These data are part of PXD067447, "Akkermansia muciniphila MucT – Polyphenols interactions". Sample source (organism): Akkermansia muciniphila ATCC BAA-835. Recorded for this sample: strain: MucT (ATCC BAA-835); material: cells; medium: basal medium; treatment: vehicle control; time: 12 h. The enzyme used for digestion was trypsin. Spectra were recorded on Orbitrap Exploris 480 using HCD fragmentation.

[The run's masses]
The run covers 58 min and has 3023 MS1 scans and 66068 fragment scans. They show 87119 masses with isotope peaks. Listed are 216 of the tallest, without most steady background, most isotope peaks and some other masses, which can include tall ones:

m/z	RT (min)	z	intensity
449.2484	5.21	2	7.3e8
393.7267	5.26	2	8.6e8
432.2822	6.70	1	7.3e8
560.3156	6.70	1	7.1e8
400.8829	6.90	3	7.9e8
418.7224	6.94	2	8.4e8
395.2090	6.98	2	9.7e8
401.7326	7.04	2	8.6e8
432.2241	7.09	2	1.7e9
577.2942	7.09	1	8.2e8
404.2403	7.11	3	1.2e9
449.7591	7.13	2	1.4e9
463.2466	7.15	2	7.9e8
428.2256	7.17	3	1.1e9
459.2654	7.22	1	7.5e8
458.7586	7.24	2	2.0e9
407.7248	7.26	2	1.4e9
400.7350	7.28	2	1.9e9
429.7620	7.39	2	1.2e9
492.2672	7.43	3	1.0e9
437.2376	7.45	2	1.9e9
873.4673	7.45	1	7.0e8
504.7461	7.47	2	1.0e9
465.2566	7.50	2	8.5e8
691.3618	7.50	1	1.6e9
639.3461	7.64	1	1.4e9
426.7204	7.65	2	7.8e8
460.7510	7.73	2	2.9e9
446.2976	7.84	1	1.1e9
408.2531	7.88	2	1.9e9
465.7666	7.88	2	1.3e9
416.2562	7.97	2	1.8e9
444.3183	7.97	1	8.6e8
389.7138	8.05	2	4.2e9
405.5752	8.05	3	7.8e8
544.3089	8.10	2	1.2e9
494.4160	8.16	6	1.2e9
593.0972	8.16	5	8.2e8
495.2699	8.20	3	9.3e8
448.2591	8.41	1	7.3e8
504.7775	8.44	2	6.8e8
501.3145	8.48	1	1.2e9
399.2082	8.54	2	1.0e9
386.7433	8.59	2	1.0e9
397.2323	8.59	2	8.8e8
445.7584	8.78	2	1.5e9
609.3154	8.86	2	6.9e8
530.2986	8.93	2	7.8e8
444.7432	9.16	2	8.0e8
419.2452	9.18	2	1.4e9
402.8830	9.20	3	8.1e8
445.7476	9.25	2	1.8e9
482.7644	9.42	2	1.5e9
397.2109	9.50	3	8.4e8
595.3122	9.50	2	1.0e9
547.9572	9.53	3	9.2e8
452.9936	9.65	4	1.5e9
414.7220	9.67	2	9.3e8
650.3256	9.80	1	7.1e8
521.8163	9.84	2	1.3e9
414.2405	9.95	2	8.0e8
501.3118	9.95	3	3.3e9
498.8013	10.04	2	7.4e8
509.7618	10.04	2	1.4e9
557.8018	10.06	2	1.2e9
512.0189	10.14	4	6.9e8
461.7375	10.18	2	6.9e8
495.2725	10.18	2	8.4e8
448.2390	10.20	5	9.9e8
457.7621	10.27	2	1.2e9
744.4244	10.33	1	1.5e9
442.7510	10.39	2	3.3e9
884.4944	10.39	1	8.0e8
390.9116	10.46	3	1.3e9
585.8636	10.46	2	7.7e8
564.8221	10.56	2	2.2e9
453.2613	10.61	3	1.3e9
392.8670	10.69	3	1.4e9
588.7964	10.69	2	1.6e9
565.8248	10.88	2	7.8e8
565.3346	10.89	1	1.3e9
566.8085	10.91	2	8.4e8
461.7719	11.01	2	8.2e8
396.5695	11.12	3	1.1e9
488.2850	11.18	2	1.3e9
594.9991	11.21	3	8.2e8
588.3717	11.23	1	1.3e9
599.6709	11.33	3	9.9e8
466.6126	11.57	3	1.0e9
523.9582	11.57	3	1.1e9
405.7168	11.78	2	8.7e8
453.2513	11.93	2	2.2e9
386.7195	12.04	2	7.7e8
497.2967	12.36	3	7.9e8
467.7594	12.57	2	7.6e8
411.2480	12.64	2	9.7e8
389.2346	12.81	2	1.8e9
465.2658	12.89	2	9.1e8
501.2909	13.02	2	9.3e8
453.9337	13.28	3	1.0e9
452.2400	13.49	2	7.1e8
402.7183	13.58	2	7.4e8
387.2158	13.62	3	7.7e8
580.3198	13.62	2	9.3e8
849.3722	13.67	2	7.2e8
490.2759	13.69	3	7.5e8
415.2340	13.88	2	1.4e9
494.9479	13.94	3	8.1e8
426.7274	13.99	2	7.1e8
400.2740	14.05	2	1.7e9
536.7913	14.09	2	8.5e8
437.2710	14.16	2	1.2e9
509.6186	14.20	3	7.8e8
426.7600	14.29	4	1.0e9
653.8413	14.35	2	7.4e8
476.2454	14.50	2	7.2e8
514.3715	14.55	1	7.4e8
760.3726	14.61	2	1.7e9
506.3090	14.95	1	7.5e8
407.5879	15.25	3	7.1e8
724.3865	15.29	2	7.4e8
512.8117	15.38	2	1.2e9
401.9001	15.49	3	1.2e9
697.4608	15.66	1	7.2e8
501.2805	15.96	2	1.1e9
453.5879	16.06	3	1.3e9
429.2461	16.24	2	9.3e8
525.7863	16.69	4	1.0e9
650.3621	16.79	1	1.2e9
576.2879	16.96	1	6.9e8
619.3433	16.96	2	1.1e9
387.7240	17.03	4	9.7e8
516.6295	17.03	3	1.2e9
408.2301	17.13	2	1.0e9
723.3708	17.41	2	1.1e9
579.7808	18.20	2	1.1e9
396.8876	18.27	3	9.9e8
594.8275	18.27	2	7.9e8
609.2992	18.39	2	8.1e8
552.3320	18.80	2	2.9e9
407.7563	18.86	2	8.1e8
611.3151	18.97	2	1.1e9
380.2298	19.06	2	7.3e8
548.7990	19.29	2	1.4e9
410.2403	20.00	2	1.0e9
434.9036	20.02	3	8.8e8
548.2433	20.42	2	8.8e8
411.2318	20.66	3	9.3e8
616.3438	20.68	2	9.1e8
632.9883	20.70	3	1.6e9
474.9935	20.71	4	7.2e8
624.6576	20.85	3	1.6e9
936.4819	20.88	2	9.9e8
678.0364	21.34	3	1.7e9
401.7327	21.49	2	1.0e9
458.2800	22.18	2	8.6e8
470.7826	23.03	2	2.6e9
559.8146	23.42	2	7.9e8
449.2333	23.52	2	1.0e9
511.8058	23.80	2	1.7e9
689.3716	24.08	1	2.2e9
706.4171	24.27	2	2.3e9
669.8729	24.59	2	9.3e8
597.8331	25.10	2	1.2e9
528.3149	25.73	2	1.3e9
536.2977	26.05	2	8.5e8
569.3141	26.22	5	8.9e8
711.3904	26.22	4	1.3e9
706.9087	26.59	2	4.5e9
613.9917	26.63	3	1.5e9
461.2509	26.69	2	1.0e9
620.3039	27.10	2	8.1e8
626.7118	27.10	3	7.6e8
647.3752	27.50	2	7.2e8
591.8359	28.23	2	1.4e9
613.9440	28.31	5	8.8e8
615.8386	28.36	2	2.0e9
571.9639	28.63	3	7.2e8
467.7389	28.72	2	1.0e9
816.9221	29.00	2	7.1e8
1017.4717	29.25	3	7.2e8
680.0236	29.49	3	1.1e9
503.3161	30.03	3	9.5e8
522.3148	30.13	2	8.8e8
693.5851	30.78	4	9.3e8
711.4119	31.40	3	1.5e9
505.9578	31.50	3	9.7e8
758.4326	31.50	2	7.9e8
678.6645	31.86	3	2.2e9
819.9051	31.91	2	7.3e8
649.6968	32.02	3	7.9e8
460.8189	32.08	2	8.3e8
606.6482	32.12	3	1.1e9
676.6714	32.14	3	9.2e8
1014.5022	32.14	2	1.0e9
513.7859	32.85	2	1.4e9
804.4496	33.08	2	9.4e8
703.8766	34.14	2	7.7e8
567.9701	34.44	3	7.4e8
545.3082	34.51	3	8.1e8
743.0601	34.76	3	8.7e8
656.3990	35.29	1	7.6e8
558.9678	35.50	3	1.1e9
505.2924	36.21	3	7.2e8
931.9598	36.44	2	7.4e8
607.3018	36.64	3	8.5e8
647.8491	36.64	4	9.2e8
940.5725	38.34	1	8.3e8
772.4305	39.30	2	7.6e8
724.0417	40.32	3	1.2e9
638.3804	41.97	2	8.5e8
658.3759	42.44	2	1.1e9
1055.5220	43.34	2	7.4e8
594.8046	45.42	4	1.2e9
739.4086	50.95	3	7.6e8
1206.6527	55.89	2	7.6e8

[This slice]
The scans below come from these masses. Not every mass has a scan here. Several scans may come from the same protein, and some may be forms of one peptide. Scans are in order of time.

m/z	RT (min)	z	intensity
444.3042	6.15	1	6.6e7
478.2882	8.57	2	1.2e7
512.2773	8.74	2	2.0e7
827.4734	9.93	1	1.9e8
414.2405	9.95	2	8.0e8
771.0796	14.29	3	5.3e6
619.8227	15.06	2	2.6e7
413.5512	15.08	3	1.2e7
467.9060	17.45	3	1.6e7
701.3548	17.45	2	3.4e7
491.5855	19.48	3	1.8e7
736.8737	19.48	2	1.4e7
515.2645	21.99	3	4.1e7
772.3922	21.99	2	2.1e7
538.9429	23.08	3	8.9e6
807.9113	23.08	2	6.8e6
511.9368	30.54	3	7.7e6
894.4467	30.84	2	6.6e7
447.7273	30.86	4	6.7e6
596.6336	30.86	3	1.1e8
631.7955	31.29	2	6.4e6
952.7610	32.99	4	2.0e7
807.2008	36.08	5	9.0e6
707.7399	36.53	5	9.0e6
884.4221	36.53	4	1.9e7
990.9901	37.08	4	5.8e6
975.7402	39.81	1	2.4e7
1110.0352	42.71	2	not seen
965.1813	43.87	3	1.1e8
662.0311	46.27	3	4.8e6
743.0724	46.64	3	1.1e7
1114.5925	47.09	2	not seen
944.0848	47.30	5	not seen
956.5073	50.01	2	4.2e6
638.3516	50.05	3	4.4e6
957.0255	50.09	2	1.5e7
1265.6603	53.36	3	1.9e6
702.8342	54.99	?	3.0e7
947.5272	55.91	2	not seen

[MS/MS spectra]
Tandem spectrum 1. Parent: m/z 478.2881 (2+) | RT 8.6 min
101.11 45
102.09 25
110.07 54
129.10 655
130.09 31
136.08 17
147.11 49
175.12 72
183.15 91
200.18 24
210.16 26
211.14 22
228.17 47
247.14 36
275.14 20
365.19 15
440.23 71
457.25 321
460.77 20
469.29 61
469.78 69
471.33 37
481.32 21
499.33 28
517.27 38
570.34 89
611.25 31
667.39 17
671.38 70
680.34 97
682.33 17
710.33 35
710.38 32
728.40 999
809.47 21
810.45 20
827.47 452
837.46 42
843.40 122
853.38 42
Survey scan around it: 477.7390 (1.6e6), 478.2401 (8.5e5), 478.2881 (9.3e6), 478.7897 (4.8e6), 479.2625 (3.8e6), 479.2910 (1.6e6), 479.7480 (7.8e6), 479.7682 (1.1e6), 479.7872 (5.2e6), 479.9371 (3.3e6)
Rank 1: KVGTIPANR
Posterior probability: 0.99
Protein: Small ribosomal subunit protein bS20 (rpsT, B2UM23)
Peaks accounted for: 101.11 is a1; 175.12 is y1; 200.18 is a2; 210.16 is b2-H2O; 211.14 is b2-NH3; 228.17 is b2; 440.23 is y4-NH3; 457.25 is y4; 469.29 is parent-H2O 2+; 471.33 is a5; 481.32 is b5-H2O; 499.33 is b5; 570.34 is y5; 671.38 is y6; 728.40 is y7; 809.47 is y8-H2O; 827.47 is y8

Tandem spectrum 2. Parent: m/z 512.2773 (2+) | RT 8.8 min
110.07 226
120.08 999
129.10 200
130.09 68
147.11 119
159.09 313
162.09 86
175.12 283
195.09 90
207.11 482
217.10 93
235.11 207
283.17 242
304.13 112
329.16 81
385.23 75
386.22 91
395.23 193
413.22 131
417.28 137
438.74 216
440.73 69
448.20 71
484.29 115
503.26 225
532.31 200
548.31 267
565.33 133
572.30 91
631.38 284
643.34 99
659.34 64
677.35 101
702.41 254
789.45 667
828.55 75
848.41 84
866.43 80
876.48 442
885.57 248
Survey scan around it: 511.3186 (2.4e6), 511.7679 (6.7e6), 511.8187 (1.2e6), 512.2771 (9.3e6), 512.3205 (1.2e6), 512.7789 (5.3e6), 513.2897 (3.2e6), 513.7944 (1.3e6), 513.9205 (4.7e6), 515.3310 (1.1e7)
Rank 1: FSSAVDKAAK
Posterior probability: 0.99
Protein: Small ribosomal subunit protein bS20 (rpsT, B2UM23)
Peaks accounted for: 120.08 is imm F; 129.10 is y1-H2O; 130.09 is y1-NH3; 147.11 is y1; 207.11 is a2; 217.10 is b2-H2O; 235.11 is b2; 304.13 is b3-H2O; 386.22 is y8-H2O 2+; 395.23 is y8 2+; 417.28 is y4; 438.74 is y9 2+; 532.31 is y5; 631.38 is y6; 702.41 is y7; 789.45 is y8; 876.48 is y9

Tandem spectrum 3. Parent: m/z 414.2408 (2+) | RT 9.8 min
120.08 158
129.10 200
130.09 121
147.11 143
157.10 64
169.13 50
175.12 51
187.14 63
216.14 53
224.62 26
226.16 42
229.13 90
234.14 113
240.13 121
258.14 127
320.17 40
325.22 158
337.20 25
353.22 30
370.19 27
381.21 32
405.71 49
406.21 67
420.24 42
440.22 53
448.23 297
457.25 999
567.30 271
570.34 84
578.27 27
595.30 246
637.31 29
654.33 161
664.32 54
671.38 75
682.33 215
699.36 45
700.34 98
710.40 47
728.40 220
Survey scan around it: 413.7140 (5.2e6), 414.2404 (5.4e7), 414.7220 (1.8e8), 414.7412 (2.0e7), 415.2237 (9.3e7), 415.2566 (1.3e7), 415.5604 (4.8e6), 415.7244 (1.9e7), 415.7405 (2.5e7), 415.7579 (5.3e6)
Against scan 1, the neutral mass is about 128.09 Da lighter. Recurring here: scan 1's y1, y4, y5, y6 and y7.
Rank 1: VGTIPANR
Posterior probability: 0.99
Protein: Small ribosomal subunit protein bS20 (rpsT, B2UM23)
Peaks accounted for: 129.10 is a2; 157.10 is b2; 175.12 is y1; 229.13 is y4 2+; 240.13 is b3-H2O; 258.14 is b3; 353.22 is b4-H2O; 440.22 is y4-NH3; 457.25 is y4; 570.34 is y5; 671.38 is y6; 710.40 is y7-H2O; 728.40 is y7

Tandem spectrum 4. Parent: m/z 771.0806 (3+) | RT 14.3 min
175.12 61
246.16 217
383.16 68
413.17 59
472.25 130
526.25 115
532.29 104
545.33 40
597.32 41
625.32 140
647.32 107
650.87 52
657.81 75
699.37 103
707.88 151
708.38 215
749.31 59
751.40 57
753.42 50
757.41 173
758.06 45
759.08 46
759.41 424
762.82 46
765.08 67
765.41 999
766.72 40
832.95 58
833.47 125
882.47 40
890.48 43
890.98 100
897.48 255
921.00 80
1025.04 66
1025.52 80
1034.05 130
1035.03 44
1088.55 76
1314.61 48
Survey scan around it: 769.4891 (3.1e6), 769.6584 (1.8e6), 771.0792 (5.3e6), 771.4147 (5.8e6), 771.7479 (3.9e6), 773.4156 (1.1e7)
Rank 1: unknown

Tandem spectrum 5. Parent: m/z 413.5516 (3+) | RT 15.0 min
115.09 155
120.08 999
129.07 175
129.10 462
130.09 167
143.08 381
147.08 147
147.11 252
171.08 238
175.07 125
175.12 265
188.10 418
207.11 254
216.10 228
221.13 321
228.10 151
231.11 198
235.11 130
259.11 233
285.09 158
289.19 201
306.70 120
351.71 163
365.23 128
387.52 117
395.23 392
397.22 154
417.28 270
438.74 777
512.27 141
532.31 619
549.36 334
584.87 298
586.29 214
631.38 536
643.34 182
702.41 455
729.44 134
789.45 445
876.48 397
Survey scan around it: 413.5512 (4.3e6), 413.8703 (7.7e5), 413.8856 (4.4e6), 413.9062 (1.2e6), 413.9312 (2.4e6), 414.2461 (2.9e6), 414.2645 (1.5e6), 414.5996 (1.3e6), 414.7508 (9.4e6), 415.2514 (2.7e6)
Against scan 2, the neutral mass is about 215.09 Da heavier. Shared peaks include that scan's y4, y5, y6, y7, y8, y8 2+, y9 and y9 2+.
Rank 1: NTFSSAVDKAAK
Posterior probability: 0.99
Protein: Small ribosomal subunit protein bS20 (rpsT, B2UM23)
Peaks accounted for: 115.09 is int. AA-CO; 120.08 is imm F; 129.10 is y1-H2O; 130.09 is y1-NH3; 143.08 is int. AA; 147.08 is int. SS-CO; 147.11 is y1; 175.07 is int. SS; 188.10 is a2; 207.11 is int. FS-CO; 216.10 is b2; 235.11 is int. FS; 289.19 is y3; 351.71 is y7 2+; 395.23 is y8 2+; 417.28 is y4; 438.74 is y9 2+; 512.27 is y10 2+; 532.31 is y5; 631.38 is y6; 702.41 is y7; 789.45 is y8; 876.48 is y9

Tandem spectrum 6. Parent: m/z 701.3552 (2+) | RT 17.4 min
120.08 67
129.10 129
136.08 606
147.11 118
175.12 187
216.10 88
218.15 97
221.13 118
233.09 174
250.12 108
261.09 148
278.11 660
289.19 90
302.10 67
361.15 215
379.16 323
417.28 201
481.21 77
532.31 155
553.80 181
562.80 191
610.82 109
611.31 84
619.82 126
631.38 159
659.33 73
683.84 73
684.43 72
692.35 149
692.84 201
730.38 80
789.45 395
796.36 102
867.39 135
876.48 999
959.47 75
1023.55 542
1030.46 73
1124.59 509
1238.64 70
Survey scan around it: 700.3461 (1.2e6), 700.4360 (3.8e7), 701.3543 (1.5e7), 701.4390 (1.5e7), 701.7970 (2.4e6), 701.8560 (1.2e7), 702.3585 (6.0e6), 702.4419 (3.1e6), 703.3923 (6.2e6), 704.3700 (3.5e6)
Compared with scan 5, the neutral mass is about 163.06 Da heavier. Shared peaks include that scan's y1, y3, y4, y5, y6, y8 and y9. Moved by the same mass: that scan's b2 to 379.16 (b3 here).
Rank 1: YNTFSSAVDKAAK
Posterior probability: 0.99
Protein: Small ribosomal subunit protein bS20 (rpsT, B2UM23)
Peaks accounted for: 120.08 is imm F; 129.10 is y1-H2O; 136.08 is imm Y; 147.11 is y1; 216.10 is int. NT; 218.15 is y2; 250.12 is a2; 261.09 is b2-NH3; 278.11 is b2; 289.19 is y3; 361.15 is b3-H2O; 379.16 is b3; 417.28 is y4; 532.31 is y5; 553.80 is y11-H2O 2+; 562.80 is y11 2+; 610.82 is y12-H2O 2+; 611.31 is y12-NH3 2+; 619.82 is y12 2+; 631.38 is y6; 692.35 is parent-H2O 2+; 692.84 is parent-NH3 2+; 789.45 is y8; 876.48 is y9; 1023.55 is y10; 1124.59 is y11; 1238.64 is y12

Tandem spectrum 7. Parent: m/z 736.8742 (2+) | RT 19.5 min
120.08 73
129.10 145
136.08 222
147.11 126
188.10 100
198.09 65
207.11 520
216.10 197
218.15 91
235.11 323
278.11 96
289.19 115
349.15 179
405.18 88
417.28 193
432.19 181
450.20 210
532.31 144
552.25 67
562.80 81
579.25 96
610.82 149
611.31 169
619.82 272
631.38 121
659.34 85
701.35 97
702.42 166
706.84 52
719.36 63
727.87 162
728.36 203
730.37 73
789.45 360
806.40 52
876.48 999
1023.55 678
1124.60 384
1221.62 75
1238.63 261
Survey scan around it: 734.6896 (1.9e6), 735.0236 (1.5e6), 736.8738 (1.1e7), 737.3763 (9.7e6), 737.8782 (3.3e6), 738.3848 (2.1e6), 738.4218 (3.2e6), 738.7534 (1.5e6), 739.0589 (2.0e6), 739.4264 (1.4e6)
Relative to scan 6, the neutral mass is about 71.04 Da heavier. Shared peaks include that scan's y6, y8, y9, y10, y11, y11 2+, y12 and y12 2+. Moved by the same mass: scan 6's b2 to 349.15 (b3 here), b3 to 450.20 (b4 here).
Rank 1: AYNTFSSAVDKAAK
Posterior probability: 0.99
Protein: Small ribosomal subunit protein bS20 (rpsT, B2UM23)
Peaks accounted for: 120.08 is imm F; 129.10 is y1-H2O; 136.08 is imm Y; 147.11 is y1; 188.10 is int. NT-CO; 198.09 is int. NT-H2O; 207.11 is a2; 216.10 is int. NT; 218.15 is y2; 235.11 is b2; 278.11 is int. YN; 289.19 is y3; 349.15 is b3; 417.28 is y4; 432.19 is b4-H2O; 450.20 is b4; 532.31 is y5; 562.80 is y11 2+; 579.25 is b5-H2O; 610.82 is y12-H2O 2+; 611.31 is y12-NH3 2+; 619.82 is y12 2+; 631.38 is y6; 701.35 is y13 2+; 702.42 is y7; 727.87 is parent-H2O 2+; 728.36 is parent-NH3 2+; 789.45 is y8; 876.48 is y9; 1023.55 is y10; 1124.60 is y11; 1221.62 is y12-NH3; 1238.63 is y12

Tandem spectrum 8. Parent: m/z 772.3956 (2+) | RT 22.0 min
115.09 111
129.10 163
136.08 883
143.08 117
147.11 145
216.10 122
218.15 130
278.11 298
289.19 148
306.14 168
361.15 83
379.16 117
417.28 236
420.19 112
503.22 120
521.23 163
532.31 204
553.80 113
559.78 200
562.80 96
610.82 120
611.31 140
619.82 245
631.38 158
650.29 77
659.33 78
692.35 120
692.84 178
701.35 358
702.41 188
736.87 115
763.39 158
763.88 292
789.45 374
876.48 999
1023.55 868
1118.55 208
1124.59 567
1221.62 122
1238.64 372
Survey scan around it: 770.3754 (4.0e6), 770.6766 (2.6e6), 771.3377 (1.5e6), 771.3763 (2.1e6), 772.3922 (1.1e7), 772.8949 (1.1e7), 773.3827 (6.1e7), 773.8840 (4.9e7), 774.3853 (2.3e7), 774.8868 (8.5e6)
Against scan 7, this peptide measures about 71.04 Da heavier. The peaks in common include scan 7's y8, y9, y10, y11, y11 2+, y12, y12 2+ and y13 2+. Shifted by that mass: scan 7's b2 to 306.14 (b3 here), b3 to 420.19 (b4 here), b4 to 521.23 (b5 here).
Rank 1: AAYNTFSSAVDKAAK
Posterior probability: 0.99
Protein: Small ribosomal subunit protein bS20 (rpsT, B2UM23)
Peaks accounted for: 115.09 is a2; 129.10 is y1-H2O; 136.08 is imm Y; 143.08 is b2; 147.11 is y1; 216.10 is int. NT; 218.15 is y2; 278.11 is int. YN; 289.19 is y3; 306.14 is b3; 361.15 is int. YNT-H2O; 379.16 is int. YNT; 417.28 is y4; 420.19 is b4; 503.22 is b5-H2O; 521.23 is b5; 532.31 is y5; 553.80 is y11-H2O 2+; 562.80 is y11 2+; 610.82 is y12-H2O 2+; 611.31 is y12-NH3 2+; 619.82 is y12 2+; 631.38 is y6; 650.29 is b6-H2O; 692.35 is y13-H2O 2+; 692.84 is y13-NH3 2+; 701.35 is y13 2+; 702.41 is y7; 736.87 is y14 2+; 763.39 is parent-H2O 2+; 763.88 is parent-NH3 2+; 789.45 is y8; 876.48 is y9; 1023.55 is y10; 1124.59 is y11; 1221.62 is y12-NH3; 1238.64 is y12

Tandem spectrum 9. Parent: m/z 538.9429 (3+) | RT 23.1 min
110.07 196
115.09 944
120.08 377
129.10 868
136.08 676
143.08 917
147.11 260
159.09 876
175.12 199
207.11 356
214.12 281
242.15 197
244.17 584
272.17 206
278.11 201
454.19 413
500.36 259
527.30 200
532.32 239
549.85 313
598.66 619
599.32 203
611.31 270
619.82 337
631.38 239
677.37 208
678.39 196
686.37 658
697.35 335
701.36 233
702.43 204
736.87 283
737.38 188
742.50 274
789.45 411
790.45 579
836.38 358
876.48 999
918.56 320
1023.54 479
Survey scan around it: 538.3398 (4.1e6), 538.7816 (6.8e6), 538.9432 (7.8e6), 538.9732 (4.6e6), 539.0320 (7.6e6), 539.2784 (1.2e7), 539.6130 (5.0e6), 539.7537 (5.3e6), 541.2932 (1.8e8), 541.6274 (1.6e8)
Relative to scan 8, this peptide measures about 71.03 Da heavier. The peaks in common include scan 8's y6, y7, y8, y9, y10, y12 2+, y13 2+ and y14 2+.
Rank 1: AAAYNTFSSAVDKAAK
Posterior probability: 0.99
Protein: Small ribosomal subunit protein bS20 (rpsT, B2UM23)
Peaks accounted for: 115.09 is a2; 120.08 is imm F; 129.10 is y1-H2O; 136.08 is imm Y; 143.08 is b2; 147.11 is y1; 214.12 is b3; 278.11 is int. YN; 532.32 is y5; 611.31 is y12-NH3 2+; 619.82 is y12 2+; 631.38 is y6; 701.36 is y13 2+; 702.43 is y7; 736.87 is y14 2+; 789.45 is y8; 876.48 is y9; 1023.54 is y10

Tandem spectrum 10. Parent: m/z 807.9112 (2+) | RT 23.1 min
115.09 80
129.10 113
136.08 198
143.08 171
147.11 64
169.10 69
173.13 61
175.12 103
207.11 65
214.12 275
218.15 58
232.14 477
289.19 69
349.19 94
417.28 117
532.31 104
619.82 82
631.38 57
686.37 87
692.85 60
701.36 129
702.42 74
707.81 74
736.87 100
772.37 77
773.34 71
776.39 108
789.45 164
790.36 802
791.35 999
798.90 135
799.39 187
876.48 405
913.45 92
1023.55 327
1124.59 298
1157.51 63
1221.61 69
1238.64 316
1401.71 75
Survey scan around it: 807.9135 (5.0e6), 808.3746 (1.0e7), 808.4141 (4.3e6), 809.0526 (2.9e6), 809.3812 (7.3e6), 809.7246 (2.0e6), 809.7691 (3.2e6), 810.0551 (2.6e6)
The same neutral mass as scan 9, in a different charge state and at about the same time. Recurring here: that scan's y6, y7, y8, y9, y10, y12 2+, y13 2+ and y14 2+.
Rank 1: AAAYNTFSSAVDKAAK
Posterior probability: 0.99
Protein: Small ribosomal subunit protein bS20 (rpsT, B2UM23)
Peaks accounted for: 115.09 is a2; 129.10 is y1-H2O; 136.08 is imm Y; 143.08 is b2; 147.11 is y1; 214.12 is b3; 218.15 is y2; 289.19 is y3; 417.28 is y4; 532.31 is y5; 619.82 is y12 2+; 631.38 is y6; 692.85 is y13-NH3 2+; 701.36 is y13 2+; 702.42 is y7; 736.87 is y14 2+; 789.45 is y8; 798.90 is parent-H2O 2+; 876.48 is y9; 1023.55 is y10; 1124.59 is y11; 1221.61 is y12-NH3; 1238.64 is y12; 1401.71 is y13

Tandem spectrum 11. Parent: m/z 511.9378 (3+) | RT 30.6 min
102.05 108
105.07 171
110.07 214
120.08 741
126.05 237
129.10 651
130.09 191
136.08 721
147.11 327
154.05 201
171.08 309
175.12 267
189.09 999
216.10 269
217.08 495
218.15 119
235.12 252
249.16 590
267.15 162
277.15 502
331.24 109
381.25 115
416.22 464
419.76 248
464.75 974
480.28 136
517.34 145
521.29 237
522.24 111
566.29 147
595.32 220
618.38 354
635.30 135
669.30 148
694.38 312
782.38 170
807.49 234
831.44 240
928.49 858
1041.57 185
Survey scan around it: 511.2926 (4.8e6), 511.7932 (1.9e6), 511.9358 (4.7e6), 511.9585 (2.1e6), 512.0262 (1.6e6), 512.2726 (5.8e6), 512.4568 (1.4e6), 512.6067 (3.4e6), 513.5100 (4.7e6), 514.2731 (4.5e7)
Rank 1: SEYILPHVDGYLK
Posterior probability: 0.99
Protein: Twitching motility protein (Amuc_0165, B2ULW5)
Peaks accounted for: 102.05 is imm E; 110.07 is imm H; 129.10 is y1-H2O; 130.09 is y1-NH3; 136.08 is imm Y; 147.11 is y1; 189.09 is a2; 217.08 is b2; 235.12 is int. PH; 249.16 is int. YI-CO; 277.15 is int. YI; 416.22 is y7 2+; 464.75 is y8 2+; 480.28 is y4; 521.29 is y9 2+; 669.30 is int. PHVDGY; 694.38 is y6; 831.44 is y7; 928.49 is y8; 1041.57 is y9

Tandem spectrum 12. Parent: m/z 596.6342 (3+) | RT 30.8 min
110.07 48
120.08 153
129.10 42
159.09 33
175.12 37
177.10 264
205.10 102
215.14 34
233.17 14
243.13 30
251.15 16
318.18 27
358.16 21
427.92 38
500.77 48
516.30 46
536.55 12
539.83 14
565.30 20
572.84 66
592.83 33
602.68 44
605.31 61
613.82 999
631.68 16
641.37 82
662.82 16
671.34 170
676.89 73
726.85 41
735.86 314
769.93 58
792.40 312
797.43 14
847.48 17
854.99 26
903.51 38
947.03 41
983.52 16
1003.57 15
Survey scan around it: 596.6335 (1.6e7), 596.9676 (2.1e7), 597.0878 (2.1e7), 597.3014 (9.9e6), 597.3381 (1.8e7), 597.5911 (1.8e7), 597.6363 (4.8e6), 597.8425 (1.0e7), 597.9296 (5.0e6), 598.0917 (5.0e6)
Rank 1: GFLEDPEWNRLQQR
Posterior probability: 0.99
Protein: Twitching motility protein (Amuc_0165, B2ULW5)
Peaks accounted for: 120.08 is imm F; 159.09 is imm W; 175.12 is y1; 177.10 is a2; 205.10 is b2; 215.14 is int. LE-CO; 243.13 is int. LE; 318.18 is b3; 358.16 is int. LED; 500.77 is y7 2+; 565.30 is y8 2+; 605.31 is y9-NH3 2+; 613.82 is y9 2+; 662.82 is y10-NH3 2+; 671.34 is y10 2+; 726.85 is y11-H2O 2+; 735.86 is y11 2+; 792.40 is y12 2+; 797.43 is y6-NH3; 983.52 is y7-NH3

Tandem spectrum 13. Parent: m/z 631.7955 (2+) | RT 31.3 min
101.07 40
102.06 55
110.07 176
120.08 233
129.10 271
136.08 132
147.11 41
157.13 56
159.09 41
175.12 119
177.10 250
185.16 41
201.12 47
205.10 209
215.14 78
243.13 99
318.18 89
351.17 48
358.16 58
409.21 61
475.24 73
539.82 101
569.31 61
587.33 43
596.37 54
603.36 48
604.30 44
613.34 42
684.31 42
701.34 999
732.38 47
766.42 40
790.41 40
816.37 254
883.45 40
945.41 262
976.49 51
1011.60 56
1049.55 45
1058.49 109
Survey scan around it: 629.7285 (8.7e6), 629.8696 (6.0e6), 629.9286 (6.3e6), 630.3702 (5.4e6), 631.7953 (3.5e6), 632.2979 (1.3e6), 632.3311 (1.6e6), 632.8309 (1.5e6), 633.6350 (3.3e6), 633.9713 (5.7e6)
Compared with scan 12, this peptide measures about 525.30 Da lighter. Shared peaks include scan 12's b2, b3 and y1. Moved by the same mass, divided by the ion's charge: scan 12's y9 2+ to 351.17 (y5 2+ here).
Rank 1: GFLEDPEWNR
Posterior probability: 0.99
Protein: Twitching motility protein (Amuc_0165, B2ULW5)
Peaks accounted for: 102.06 is imm E; 120.08 is imm F; 159.09 is imm W; 175.12 is y1; 177.10 is a2; 205.10 is b2; 215.14 is int. LE-CO; 243.13 is int. LE; 318.18 is b3; 351.17 is y5 2+; 358.16 is int. LED; 475.24 is y3; 684.31 is y5-NH3; 701.34 is y5; 816.37 is y6; 945.41 is y7; 1058.49 is y8

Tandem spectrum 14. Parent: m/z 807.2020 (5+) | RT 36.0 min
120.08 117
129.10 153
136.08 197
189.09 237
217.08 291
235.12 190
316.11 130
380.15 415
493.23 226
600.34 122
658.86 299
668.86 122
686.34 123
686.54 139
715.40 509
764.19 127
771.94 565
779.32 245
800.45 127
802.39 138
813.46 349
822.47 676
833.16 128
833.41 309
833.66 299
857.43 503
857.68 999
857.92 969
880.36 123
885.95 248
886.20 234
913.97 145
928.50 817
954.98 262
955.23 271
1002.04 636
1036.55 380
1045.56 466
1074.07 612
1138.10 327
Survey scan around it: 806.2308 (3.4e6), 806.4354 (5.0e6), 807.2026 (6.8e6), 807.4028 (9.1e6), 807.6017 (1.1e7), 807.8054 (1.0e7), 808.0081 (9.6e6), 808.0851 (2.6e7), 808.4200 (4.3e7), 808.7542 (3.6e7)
Rank 1: SEYILPHVDGYLKLGQDYDC[Propionamide]SDIHLAVNSRPTWR
Posterior probability: 0.30
Protein: Twitching motility protein (Amuc_0165, B2ULW5), if the peptide is right
Peaks accounted for: 136.08 is imm Y; 189.09 is a2; 217.08 is b2; 380.15 is b3; 493.23 is b4; 600.34 is y10 2+; 668.86 is y11 2+; 715.40 is y5

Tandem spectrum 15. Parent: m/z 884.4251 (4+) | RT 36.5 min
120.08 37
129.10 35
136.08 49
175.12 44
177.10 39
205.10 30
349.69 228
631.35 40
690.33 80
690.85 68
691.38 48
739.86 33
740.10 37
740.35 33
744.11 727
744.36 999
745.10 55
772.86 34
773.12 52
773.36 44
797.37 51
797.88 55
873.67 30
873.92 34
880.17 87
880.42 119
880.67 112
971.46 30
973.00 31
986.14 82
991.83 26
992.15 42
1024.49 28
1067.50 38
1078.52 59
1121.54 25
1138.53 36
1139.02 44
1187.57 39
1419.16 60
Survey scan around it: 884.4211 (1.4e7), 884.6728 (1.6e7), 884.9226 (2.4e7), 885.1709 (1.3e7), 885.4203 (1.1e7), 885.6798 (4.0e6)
Rank 1: GFLEDPEWNRLQQRGDVDFAYANDFGRYR
Posterior probability: 0.90
Protein: Twitching motility protein (Amuc_0165, B2ULW5)
Peaks accounted for: 120.08 is imm F; 136.08 is imm Y; 175.12 is y1; 177.10 is a2; 205.10 is b2; 349.69 is y5 2+; 690.33 is y11 2+; 797.37 is y13 2+; 797.88 is y13 2+ isotope; 880.17 is parent-NH3 4+; 880.42 is parent-NH3 4+ isotope; 880.67 is parent-NH3 4+ 2nd isotope; 971.46 is b16 2+; 991.83 is y24 3+; 1078.52 is b18 2+; 1187.57 is b20 2+; 1419.16 is b24 2+

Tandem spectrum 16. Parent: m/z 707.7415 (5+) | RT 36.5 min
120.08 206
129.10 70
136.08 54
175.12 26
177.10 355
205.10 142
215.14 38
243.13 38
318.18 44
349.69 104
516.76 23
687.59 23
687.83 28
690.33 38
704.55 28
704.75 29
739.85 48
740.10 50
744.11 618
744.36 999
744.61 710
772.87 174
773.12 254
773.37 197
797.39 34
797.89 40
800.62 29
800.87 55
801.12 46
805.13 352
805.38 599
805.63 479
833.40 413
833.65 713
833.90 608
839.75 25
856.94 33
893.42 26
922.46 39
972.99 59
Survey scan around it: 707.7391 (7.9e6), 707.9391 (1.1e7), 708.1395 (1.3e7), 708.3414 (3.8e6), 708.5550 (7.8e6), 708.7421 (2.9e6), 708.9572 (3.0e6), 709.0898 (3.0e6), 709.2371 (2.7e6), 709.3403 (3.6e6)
Same neutral mass as scan 15, at another charge and at about the same time. The peaks in common include scan 15's b2, y1, y5 2+ and y11 2+.
Rank 1: GFLEDPEWNRLQQRGDVDFAYANDFGRYR
Posterior probability: 0.60
Protein: Twitching motility protein (Amuc_0165, B2ULW5), if the peptide is right
Peaks accounted for: 120.08 is imm F; 136.08 is imm Y; 175.12 is y1; 177.10 is a2; 205.10 is b2; 318.18 is b3; 349.69 is y5 2+; 690.33 is y11 2+

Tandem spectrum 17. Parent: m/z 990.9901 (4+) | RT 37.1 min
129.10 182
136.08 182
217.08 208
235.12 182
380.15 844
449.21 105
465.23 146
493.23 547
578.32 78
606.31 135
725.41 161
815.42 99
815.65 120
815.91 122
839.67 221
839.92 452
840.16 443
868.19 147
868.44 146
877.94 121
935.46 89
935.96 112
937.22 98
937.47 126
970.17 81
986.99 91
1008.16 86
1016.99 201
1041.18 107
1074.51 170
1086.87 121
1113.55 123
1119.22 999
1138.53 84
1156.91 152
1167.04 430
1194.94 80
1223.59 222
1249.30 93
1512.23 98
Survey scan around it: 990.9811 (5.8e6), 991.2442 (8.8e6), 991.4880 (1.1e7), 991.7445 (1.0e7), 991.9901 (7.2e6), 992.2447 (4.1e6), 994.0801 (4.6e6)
Rank 1: SEYILPHVDGYLKLGQDYDCSDIHLAVNSRPTWR
Posterior probability: 0.90
Protein: Twitching motility protein (Amuc_0165, B2ULW5)
Peaks accounted for: 136.08 is imm Y; 217.08 is b2; 235.12 is int. PH; 380.15 is b3; 449.21 is int. PHVD; 465.23 is a4; 493.23 is b4; 578.32 is a5; 606.31 is b5; 725.41 is y12 2+; 877.94 is y15 2+; 935.46 is y16 2+; 935.96 is y16 2+ isotope; 1008.16 is y26 3+; 1016.99 is y17 2+; 1041.18 is y27 3+; 1074.51 is y18 2+; 1086.87 is y28 3+; 1119.22 is y29 3+; 1138.53 is y19 2+; 1156.91 is y30 3+; 1167.04 is y20 2+; 1223.59 is y21 2+

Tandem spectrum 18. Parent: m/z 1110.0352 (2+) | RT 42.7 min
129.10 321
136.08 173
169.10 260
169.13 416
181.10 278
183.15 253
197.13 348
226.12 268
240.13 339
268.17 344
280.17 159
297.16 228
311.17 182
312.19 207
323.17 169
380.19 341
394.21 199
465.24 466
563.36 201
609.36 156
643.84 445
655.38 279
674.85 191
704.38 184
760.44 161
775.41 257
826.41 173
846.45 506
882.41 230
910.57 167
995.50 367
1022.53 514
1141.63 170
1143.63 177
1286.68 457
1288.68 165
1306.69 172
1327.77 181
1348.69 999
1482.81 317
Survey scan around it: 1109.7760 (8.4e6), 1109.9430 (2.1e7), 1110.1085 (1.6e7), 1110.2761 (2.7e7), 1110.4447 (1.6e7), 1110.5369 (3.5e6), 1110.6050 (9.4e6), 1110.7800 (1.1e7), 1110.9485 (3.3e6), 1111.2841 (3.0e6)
Rank 1: not identified

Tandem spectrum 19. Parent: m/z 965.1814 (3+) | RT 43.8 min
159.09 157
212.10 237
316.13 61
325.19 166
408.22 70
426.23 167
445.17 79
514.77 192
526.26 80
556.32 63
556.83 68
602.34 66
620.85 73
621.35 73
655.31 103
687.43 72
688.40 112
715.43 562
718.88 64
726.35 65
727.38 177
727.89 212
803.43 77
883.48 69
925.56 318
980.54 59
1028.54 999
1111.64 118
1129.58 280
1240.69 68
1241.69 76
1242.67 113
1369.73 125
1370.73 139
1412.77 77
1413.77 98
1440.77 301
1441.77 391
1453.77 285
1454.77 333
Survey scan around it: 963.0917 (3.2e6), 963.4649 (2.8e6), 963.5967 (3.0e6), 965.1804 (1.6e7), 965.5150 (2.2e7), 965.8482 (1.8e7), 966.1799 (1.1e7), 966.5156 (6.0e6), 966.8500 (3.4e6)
Rank 1: RFGQLLPIWEEAPNLTPQDTEVLAR
Posterior probability: 0.99
Protein: Twitching motility protein (Amuc_0165, B2ULW5)
Peaks accounted for: 159.09 is imm W; 212.10 is int. PN; 316.13 is int. WE; 325.19 is int. PNL; 426.23 is int. PNLT; 445.17 is int. WEE; 514.77 is y9 2+; 526.26 is int. PIWE; 556.32 is b9 2+; 556.83 is b9 2+ isotope; 602.34 is b5; 620.85 is b10 2+; 621.35 is b10 2+ isotope; 655.31 is int. PIWEE; 687.43 is a6; 688.40 is y6; 715.43 is b6; 718.88 is y13-NH3 2+; 726.35 is int. PIWEEA; 727.38 is y13 2+; 727.89 is y13 2+ isotope; 803.43 is y7; 925.56 is b8; 1028.54 is y9; 1111.64 is b9; 1129.58 is y10; 1240.69 is b10; 1241.69 is b10 isotope; 1242.67 is y11; 1369.73 is b11; 1370.73 is b11 isotope; 1412.77 is a12; 1413.77 is a12 isotope; 1440.77 is b12; 1441.77 is b12 isotope; 1453.77 is y13; 1454.77 is y13 isotope

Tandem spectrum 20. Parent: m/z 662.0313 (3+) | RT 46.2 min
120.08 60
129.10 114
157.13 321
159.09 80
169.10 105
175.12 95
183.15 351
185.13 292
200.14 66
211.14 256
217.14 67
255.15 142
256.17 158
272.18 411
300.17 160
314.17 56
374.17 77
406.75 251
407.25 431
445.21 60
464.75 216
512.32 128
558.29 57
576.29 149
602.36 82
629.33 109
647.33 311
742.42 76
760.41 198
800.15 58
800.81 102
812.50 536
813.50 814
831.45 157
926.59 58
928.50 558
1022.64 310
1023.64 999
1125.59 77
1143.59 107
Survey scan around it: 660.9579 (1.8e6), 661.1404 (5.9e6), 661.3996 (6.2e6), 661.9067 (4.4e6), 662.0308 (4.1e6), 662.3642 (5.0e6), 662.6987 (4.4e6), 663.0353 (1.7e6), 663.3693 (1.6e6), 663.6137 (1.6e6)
Rank 1: ALAIEMLVNTPAIANC[Propionamide]IR
Posterior probability: 0.70
Protein: Twitching motility protein (Amuc_0165, B2ULW5), if the peptide is right
Peaks accounted for: 157.13 is a2; 175.12 is y1; 185.13 is b2; 256.17 is b3; 314.17 is int. AIE; 374.17 is int. IEM; 445.21 is int. AIEM; 464.75 is y8 2+; 576.29 is y4; 629.33 is b6; 647.33 is y5; 742.42 is b7; 760.41 is y6; 831.45 is y7; 928.50 is y8; 1125.59 is y10-H2O; 1143.59 is y10

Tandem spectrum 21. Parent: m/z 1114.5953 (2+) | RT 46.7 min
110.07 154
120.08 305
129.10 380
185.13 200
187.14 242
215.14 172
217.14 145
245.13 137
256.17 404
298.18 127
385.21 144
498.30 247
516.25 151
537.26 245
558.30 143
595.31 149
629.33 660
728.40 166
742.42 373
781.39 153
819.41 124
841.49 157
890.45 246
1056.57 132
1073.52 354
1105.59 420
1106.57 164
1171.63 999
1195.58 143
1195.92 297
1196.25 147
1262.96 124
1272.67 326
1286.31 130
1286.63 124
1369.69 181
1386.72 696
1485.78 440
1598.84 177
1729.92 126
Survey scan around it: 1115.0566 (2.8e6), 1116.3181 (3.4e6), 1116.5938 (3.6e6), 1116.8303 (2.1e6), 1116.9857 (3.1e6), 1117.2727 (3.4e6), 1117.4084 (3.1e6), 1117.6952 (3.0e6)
Rank 1: ALAIEMLVNTPAIANCIREGK at M+1
Posterior probability: 0.90
Protein: Twitching motility protein (Amuc_0165, B2ULW5)
Peaks accounted for: 129.10 is y1-H2O; 185.13 is b2; 217.14 is int. ML-CO; 245.13 is int. ML; 256.17 is b3; 498.30 is b5; 629.33 is b6; 742.42 is b7; 819.41 is y7; 841.49 is b8; 890.45 is y8; 1056.57 is b10; 1105.59 is parent-NH3 2+; 1171.63 is y11; 1272.67 is y12; 1369.69 is y13-NH3; 1386.72 is y13; 1485.78 is y14; 1598.84 is y15; 1729.92 is y16

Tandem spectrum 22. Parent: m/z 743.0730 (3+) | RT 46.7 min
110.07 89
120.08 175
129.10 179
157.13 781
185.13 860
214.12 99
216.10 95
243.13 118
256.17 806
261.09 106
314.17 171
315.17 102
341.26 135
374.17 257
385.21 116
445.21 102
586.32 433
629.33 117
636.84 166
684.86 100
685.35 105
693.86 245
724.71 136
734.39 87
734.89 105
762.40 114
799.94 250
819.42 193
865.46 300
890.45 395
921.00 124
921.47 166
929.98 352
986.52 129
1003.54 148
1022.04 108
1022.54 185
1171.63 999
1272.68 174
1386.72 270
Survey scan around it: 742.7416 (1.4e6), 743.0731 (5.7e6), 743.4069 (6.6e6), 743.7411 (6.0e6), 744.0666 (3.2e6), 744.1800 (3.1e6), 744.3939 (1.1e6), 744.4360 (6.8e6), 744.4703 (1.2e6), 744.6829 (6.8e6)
Rank 1: ALAIEMLVNTPAIANCIREGK
Posterior probability: 0.99
Protein: Twitching motility protein (Amuc_0165, B2ULW5)
Peaks accounted for: 129.10 is y1-H2O; 157.13 is a2; 185.13 is b2; 214.12 is int. VN; 216.10 is int. NT; 243.13 is int. IE; 256.17 is b3; 261.09 is int. EM; 314.17 is int. AIE; 315.17 is y3-H2O; 374.17 is int. IEM; 445.21 is int. AIEM; 586.32 is y11 2+; 629.33 is b6; 636.84 is y12 2+; 684.86 is y13-H2O 2+; 685.35 is y13-NH3 2+; 693.86 is y13 2+; 734.39 is y14-H2O 2+; 734.89 is y14-NH3 2+; 799.94 is y15 2+; 819.42 is y7; 865.46 is y16 2+; 890.45 is y8; 921.47 is y17-NH3 2+; 929.98 is y17 2+; 986.52 is y18 2+; 1003.54 is y9; 1022.04 is y19 2+; 1022.54 is y19 2+ isotope; 1171.63 is y11; 1272.68 is y12; 1386.72 is y13

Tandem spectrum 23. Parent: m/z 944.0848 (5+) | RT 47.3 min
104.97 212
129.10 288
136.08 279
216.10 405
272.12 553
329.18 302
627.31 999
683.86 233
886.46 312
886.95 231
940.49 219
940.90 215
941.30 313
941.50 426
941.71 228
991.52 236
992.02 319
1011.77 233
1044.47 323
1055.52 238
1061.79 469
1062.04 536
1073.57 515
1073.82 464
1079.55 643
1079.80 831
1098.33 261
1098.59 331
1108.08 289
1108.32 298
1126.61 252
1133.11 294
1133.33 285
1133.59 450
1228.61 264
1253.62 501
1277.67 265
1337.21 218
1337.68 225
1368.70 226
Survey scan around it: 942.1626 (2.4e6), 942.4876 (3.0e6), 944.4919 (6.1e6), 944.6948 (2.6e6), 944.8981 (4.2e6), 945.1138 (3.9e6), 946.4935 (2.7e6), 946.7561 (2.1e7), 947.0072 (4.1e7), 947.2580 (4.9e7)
Rank 1: STTLASIVDFINQDRHDHIITLEDPIEYLIPSKNC[Propionamide]HVNQR
Posterior probability: 0.35
Protein: Twitching motility protein (Amuc_0165, B2ULW5), if the peptide is right
Peaks accounted for: 136.08 is imm Y; 272.12 is b3-H2O; 627.31 is y10 2+; 683.86 is y11 2+; 886.46 is y14 2+; 940.49 is parent-H2O 5+; 991.52 is y16 2+; 992.02 is y16 2+ isotope; 1253.62 is y10

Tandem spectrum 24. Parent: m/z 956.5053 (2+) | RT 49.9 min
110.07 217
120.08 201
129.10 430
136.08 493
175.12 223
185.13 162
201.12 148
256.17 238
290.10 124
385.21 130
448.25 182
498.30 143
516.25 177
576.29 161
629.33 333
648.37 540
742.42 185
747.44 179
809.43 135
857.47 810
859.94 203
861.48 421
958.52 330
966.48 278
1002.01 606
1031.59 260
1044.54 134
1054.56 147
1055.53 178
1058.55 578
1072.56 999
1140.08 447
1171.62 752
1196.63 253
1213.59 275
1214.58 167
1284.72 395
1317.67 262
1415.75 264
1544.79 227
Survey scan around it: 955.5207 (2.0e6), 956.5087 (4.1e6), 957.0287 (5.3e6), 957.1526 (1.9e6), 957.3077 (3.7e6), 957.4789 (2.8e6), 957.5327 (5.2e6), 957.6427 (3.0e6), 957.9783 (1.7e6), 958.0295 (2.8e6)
Rank 1: no peptide assigned

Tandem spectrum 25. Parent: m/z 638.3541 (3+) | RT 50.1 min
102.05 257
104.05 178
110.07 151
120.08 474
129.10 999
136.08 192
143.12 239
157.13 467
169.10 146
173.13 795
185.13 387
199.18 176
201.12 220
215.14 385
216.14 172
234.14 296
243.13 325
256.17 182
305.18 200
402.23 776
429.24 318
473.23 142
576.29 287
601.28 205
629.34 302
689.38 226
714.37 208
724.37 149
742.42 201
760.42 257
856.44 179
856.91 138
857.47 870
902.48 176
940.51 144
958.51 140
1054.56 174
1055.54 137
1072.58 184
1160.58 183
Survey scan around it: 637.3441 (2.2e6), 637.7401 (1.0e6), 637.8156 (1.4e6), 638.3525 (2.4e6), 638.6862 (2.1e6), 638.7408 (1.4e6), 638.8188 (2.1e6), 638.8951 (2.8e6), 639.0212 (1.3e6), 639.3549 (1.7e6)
Against scan 22, this peptide measures about 314.16 Da lighter. Shared peaks include scan 22's b2, b3 and b6. Shifted by that mass, divided by the ion's charge: scan 22's y8 to 576.29 (y5 here), y9 to 689.38 (y6 here), y11 to 857.47 (y8 here), y11 2+ to 429.24 (y8 2+ here), y12 to 958.51 (y9 here).
Rank 1: ALAIEMLVNTPAIANCIR
Posterior probability: 0.99
Protein: Twitching motility protein (Amuc_0165, B2ULW5)
Peaks accounted for: 102.05 is imm E; 104.05 is imm M; 157.13 is a2; 185.13 is b2; 256.17 is b3; 429.24 is y8 2+; 576.29 is y5; 629.34 is b6; 689.38 is y6; 742.42 is b7; 760.42 is y7; 856.44 is y16-NH3 2+; 857.47 is y8; 940.51 is y9-H2O; 958.51 is y9; 1054.56 is y10-H2O; 1055.54 is y10-NH3

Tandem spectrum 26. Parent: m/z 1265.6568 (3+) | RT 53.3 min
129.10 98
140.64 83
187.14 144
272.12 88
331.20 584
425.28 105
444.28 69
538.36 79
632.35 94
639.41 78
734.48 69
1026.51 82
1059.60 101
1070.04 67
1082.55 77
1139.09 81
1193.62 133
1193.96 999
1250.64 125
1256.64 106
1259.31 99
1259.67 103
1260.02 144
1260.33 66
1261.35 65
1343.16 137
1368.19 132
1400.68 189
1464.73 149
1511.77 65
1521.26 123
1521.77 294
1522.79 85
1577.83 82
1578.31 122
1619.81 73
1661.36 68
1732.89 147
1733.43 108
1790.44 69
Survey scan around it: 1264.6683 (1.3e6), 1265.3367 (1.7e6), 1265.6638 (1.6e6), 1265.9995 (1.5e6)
Rank 1: no reliable match

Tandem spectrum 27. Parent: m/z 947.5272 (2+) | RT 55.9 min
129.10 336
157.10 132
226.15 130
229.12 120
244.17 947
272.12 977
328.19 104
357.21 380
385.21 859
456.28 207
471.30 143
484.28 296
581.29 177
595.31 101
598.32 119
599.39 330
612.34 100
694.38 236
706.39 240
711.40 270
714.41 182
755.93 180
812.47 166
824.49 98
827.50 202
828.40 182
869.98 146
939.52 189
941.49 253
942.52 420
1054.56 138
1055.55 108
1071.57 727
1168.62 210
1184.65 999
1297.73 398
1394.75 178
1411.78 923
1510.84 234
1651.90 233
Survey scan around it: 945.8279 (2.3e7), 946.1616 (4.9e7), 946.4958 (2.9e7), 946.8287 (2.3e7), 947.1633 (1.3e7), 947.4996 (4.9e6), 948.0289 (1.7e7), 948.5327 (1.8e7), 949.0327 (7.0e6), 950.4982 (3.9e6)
Rank 1: unidentified

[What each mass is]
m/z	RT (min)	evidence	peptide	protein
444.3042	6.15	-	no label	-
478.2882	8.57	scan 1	KVGTIPANR	rpsT
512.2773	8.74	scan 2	FSSAVDKAAK	rpsT
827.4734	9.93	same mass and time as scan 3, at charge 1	VGTIPANR	rpsT
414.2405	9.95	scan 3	VGTIPANR	rpsT
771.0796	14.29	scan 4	no label	-
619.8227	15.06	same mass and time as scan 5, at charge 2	NTFSSAVDKAAK	rpsT
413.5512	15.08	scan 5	NTFSSAVDKAAK	rpsT
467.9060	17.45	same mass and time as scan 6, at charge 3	YNTFSSAVDKAAK	rpsT
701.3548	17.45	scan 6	YNTFSSAVDKAAK	rpsT
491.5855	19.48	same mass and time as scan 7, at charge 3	AYNTFSSAVDKAAK	rpsT
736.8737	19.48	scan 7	AYNTFSSAVDKAAK	rpsT
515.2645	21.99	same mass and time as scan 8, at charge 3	AAYNTFSSAVDKAAK	rpsT
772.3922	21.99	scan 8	AAYNTFSSAVDKAAK	rpsT
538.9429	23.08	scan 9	AAAYNTFSSAVDKAAK	rpsT
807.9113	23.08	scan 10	AAAYNTFSSAVDKAAK	rpsT
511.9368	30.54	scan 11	SEYILPHVDGYLK	Twitching motility protein (B2ULW5)
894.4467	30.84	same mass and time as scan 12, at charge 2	GFLEDPEWNRLQQR	Twitching motility protein (B2ULW5)
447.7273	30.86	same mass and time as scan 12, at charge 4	GFLEDPEWNRLQQR	Twitching motility protein (B2ULW5)
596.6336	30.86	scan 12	GFLEDPEWNRLQQR	Twitching motility protein (B2ULW5)
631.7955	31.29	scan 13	GFLEDPEWNR	Twitching motility protein (B2ULW5)
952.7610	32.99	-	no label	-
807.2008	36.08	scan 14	SEYILPHVDGYLKLGQDYDC[Propionamide]SDIHLAVNSRPTWR (only a guess)	Twitching motility protein (B2ULW5), if the peptide is right
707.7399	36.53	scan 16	GFLEDPEWNRLQQRGDVDFAYANDFGRYR (uncertain)	Twitching motility protein (B2ULW5), if the peptide is right
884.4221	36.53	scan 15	GFLEDPEWNRLQQRGDVDFAYANDFGRYR	Twitching motility protein (B2ULW5)
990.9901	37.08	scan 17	SEYILPHVDGYLKLGQDYDCSDIHLAVNSRPTWR	Twitching motility protein (B2ULW5)
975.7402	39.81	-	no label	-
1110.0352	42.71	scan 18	no label	-
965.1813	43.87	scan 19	RFGQLLPIWEEAPNLTPQDTEVLAR	Twitching motility protein (B2ULW5)
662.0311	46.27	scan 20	ALAIEMLVNTPAIANC[Propionamide]IR (uncertain)	Twitching motility protein (B2ULW5), if the peptide is right
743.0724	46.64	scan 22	ALAIEMLVNTPAIANCIREGK	Twitching motility protein (B2ULW5)
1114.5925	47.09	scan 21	ALAIEMLVNTPAIANCIREGK at M+1	Twitching motility protein (B2ULW5)
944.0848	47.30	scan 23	STTLASIVDFINQDRHDHIITLEDPIEYLIPSKNC[Propionamide]HVNQR (only a guess)	Twitching motility protein (B2ULW5), if the peptide is right
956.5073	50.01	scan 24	no label	-
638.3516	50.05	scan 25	ALAIEMLVNTPAIANCIR	Twitching motility protein (B2ULW5)
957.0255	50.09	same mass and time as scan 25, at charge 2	ALAIEMLVNTPAIANCIR	Twitching motility protein (B2ULW5)
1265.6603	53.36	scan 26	no label	-
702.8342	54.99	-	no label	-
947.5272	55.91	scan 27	no label	-

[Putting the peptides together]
- Scans 1, 2, 3, 5, 6, 7, 8, 9 and 10: 8 peptides of Small ribosomal subunit protein bS20 (rpsT, B2UM23). These scans cover residues 48-71 of its 87 residues.
- Scans 11, 12, 13, 15, 17, 19, 21, 22 and 25: 8 peptides of Twitching motility protein (Amuc_0165, B2ULW5). These scans cover residues 2-89 and 286-306 of its 360 residues. Scans 14, 16, 20 and 23 may belong here too.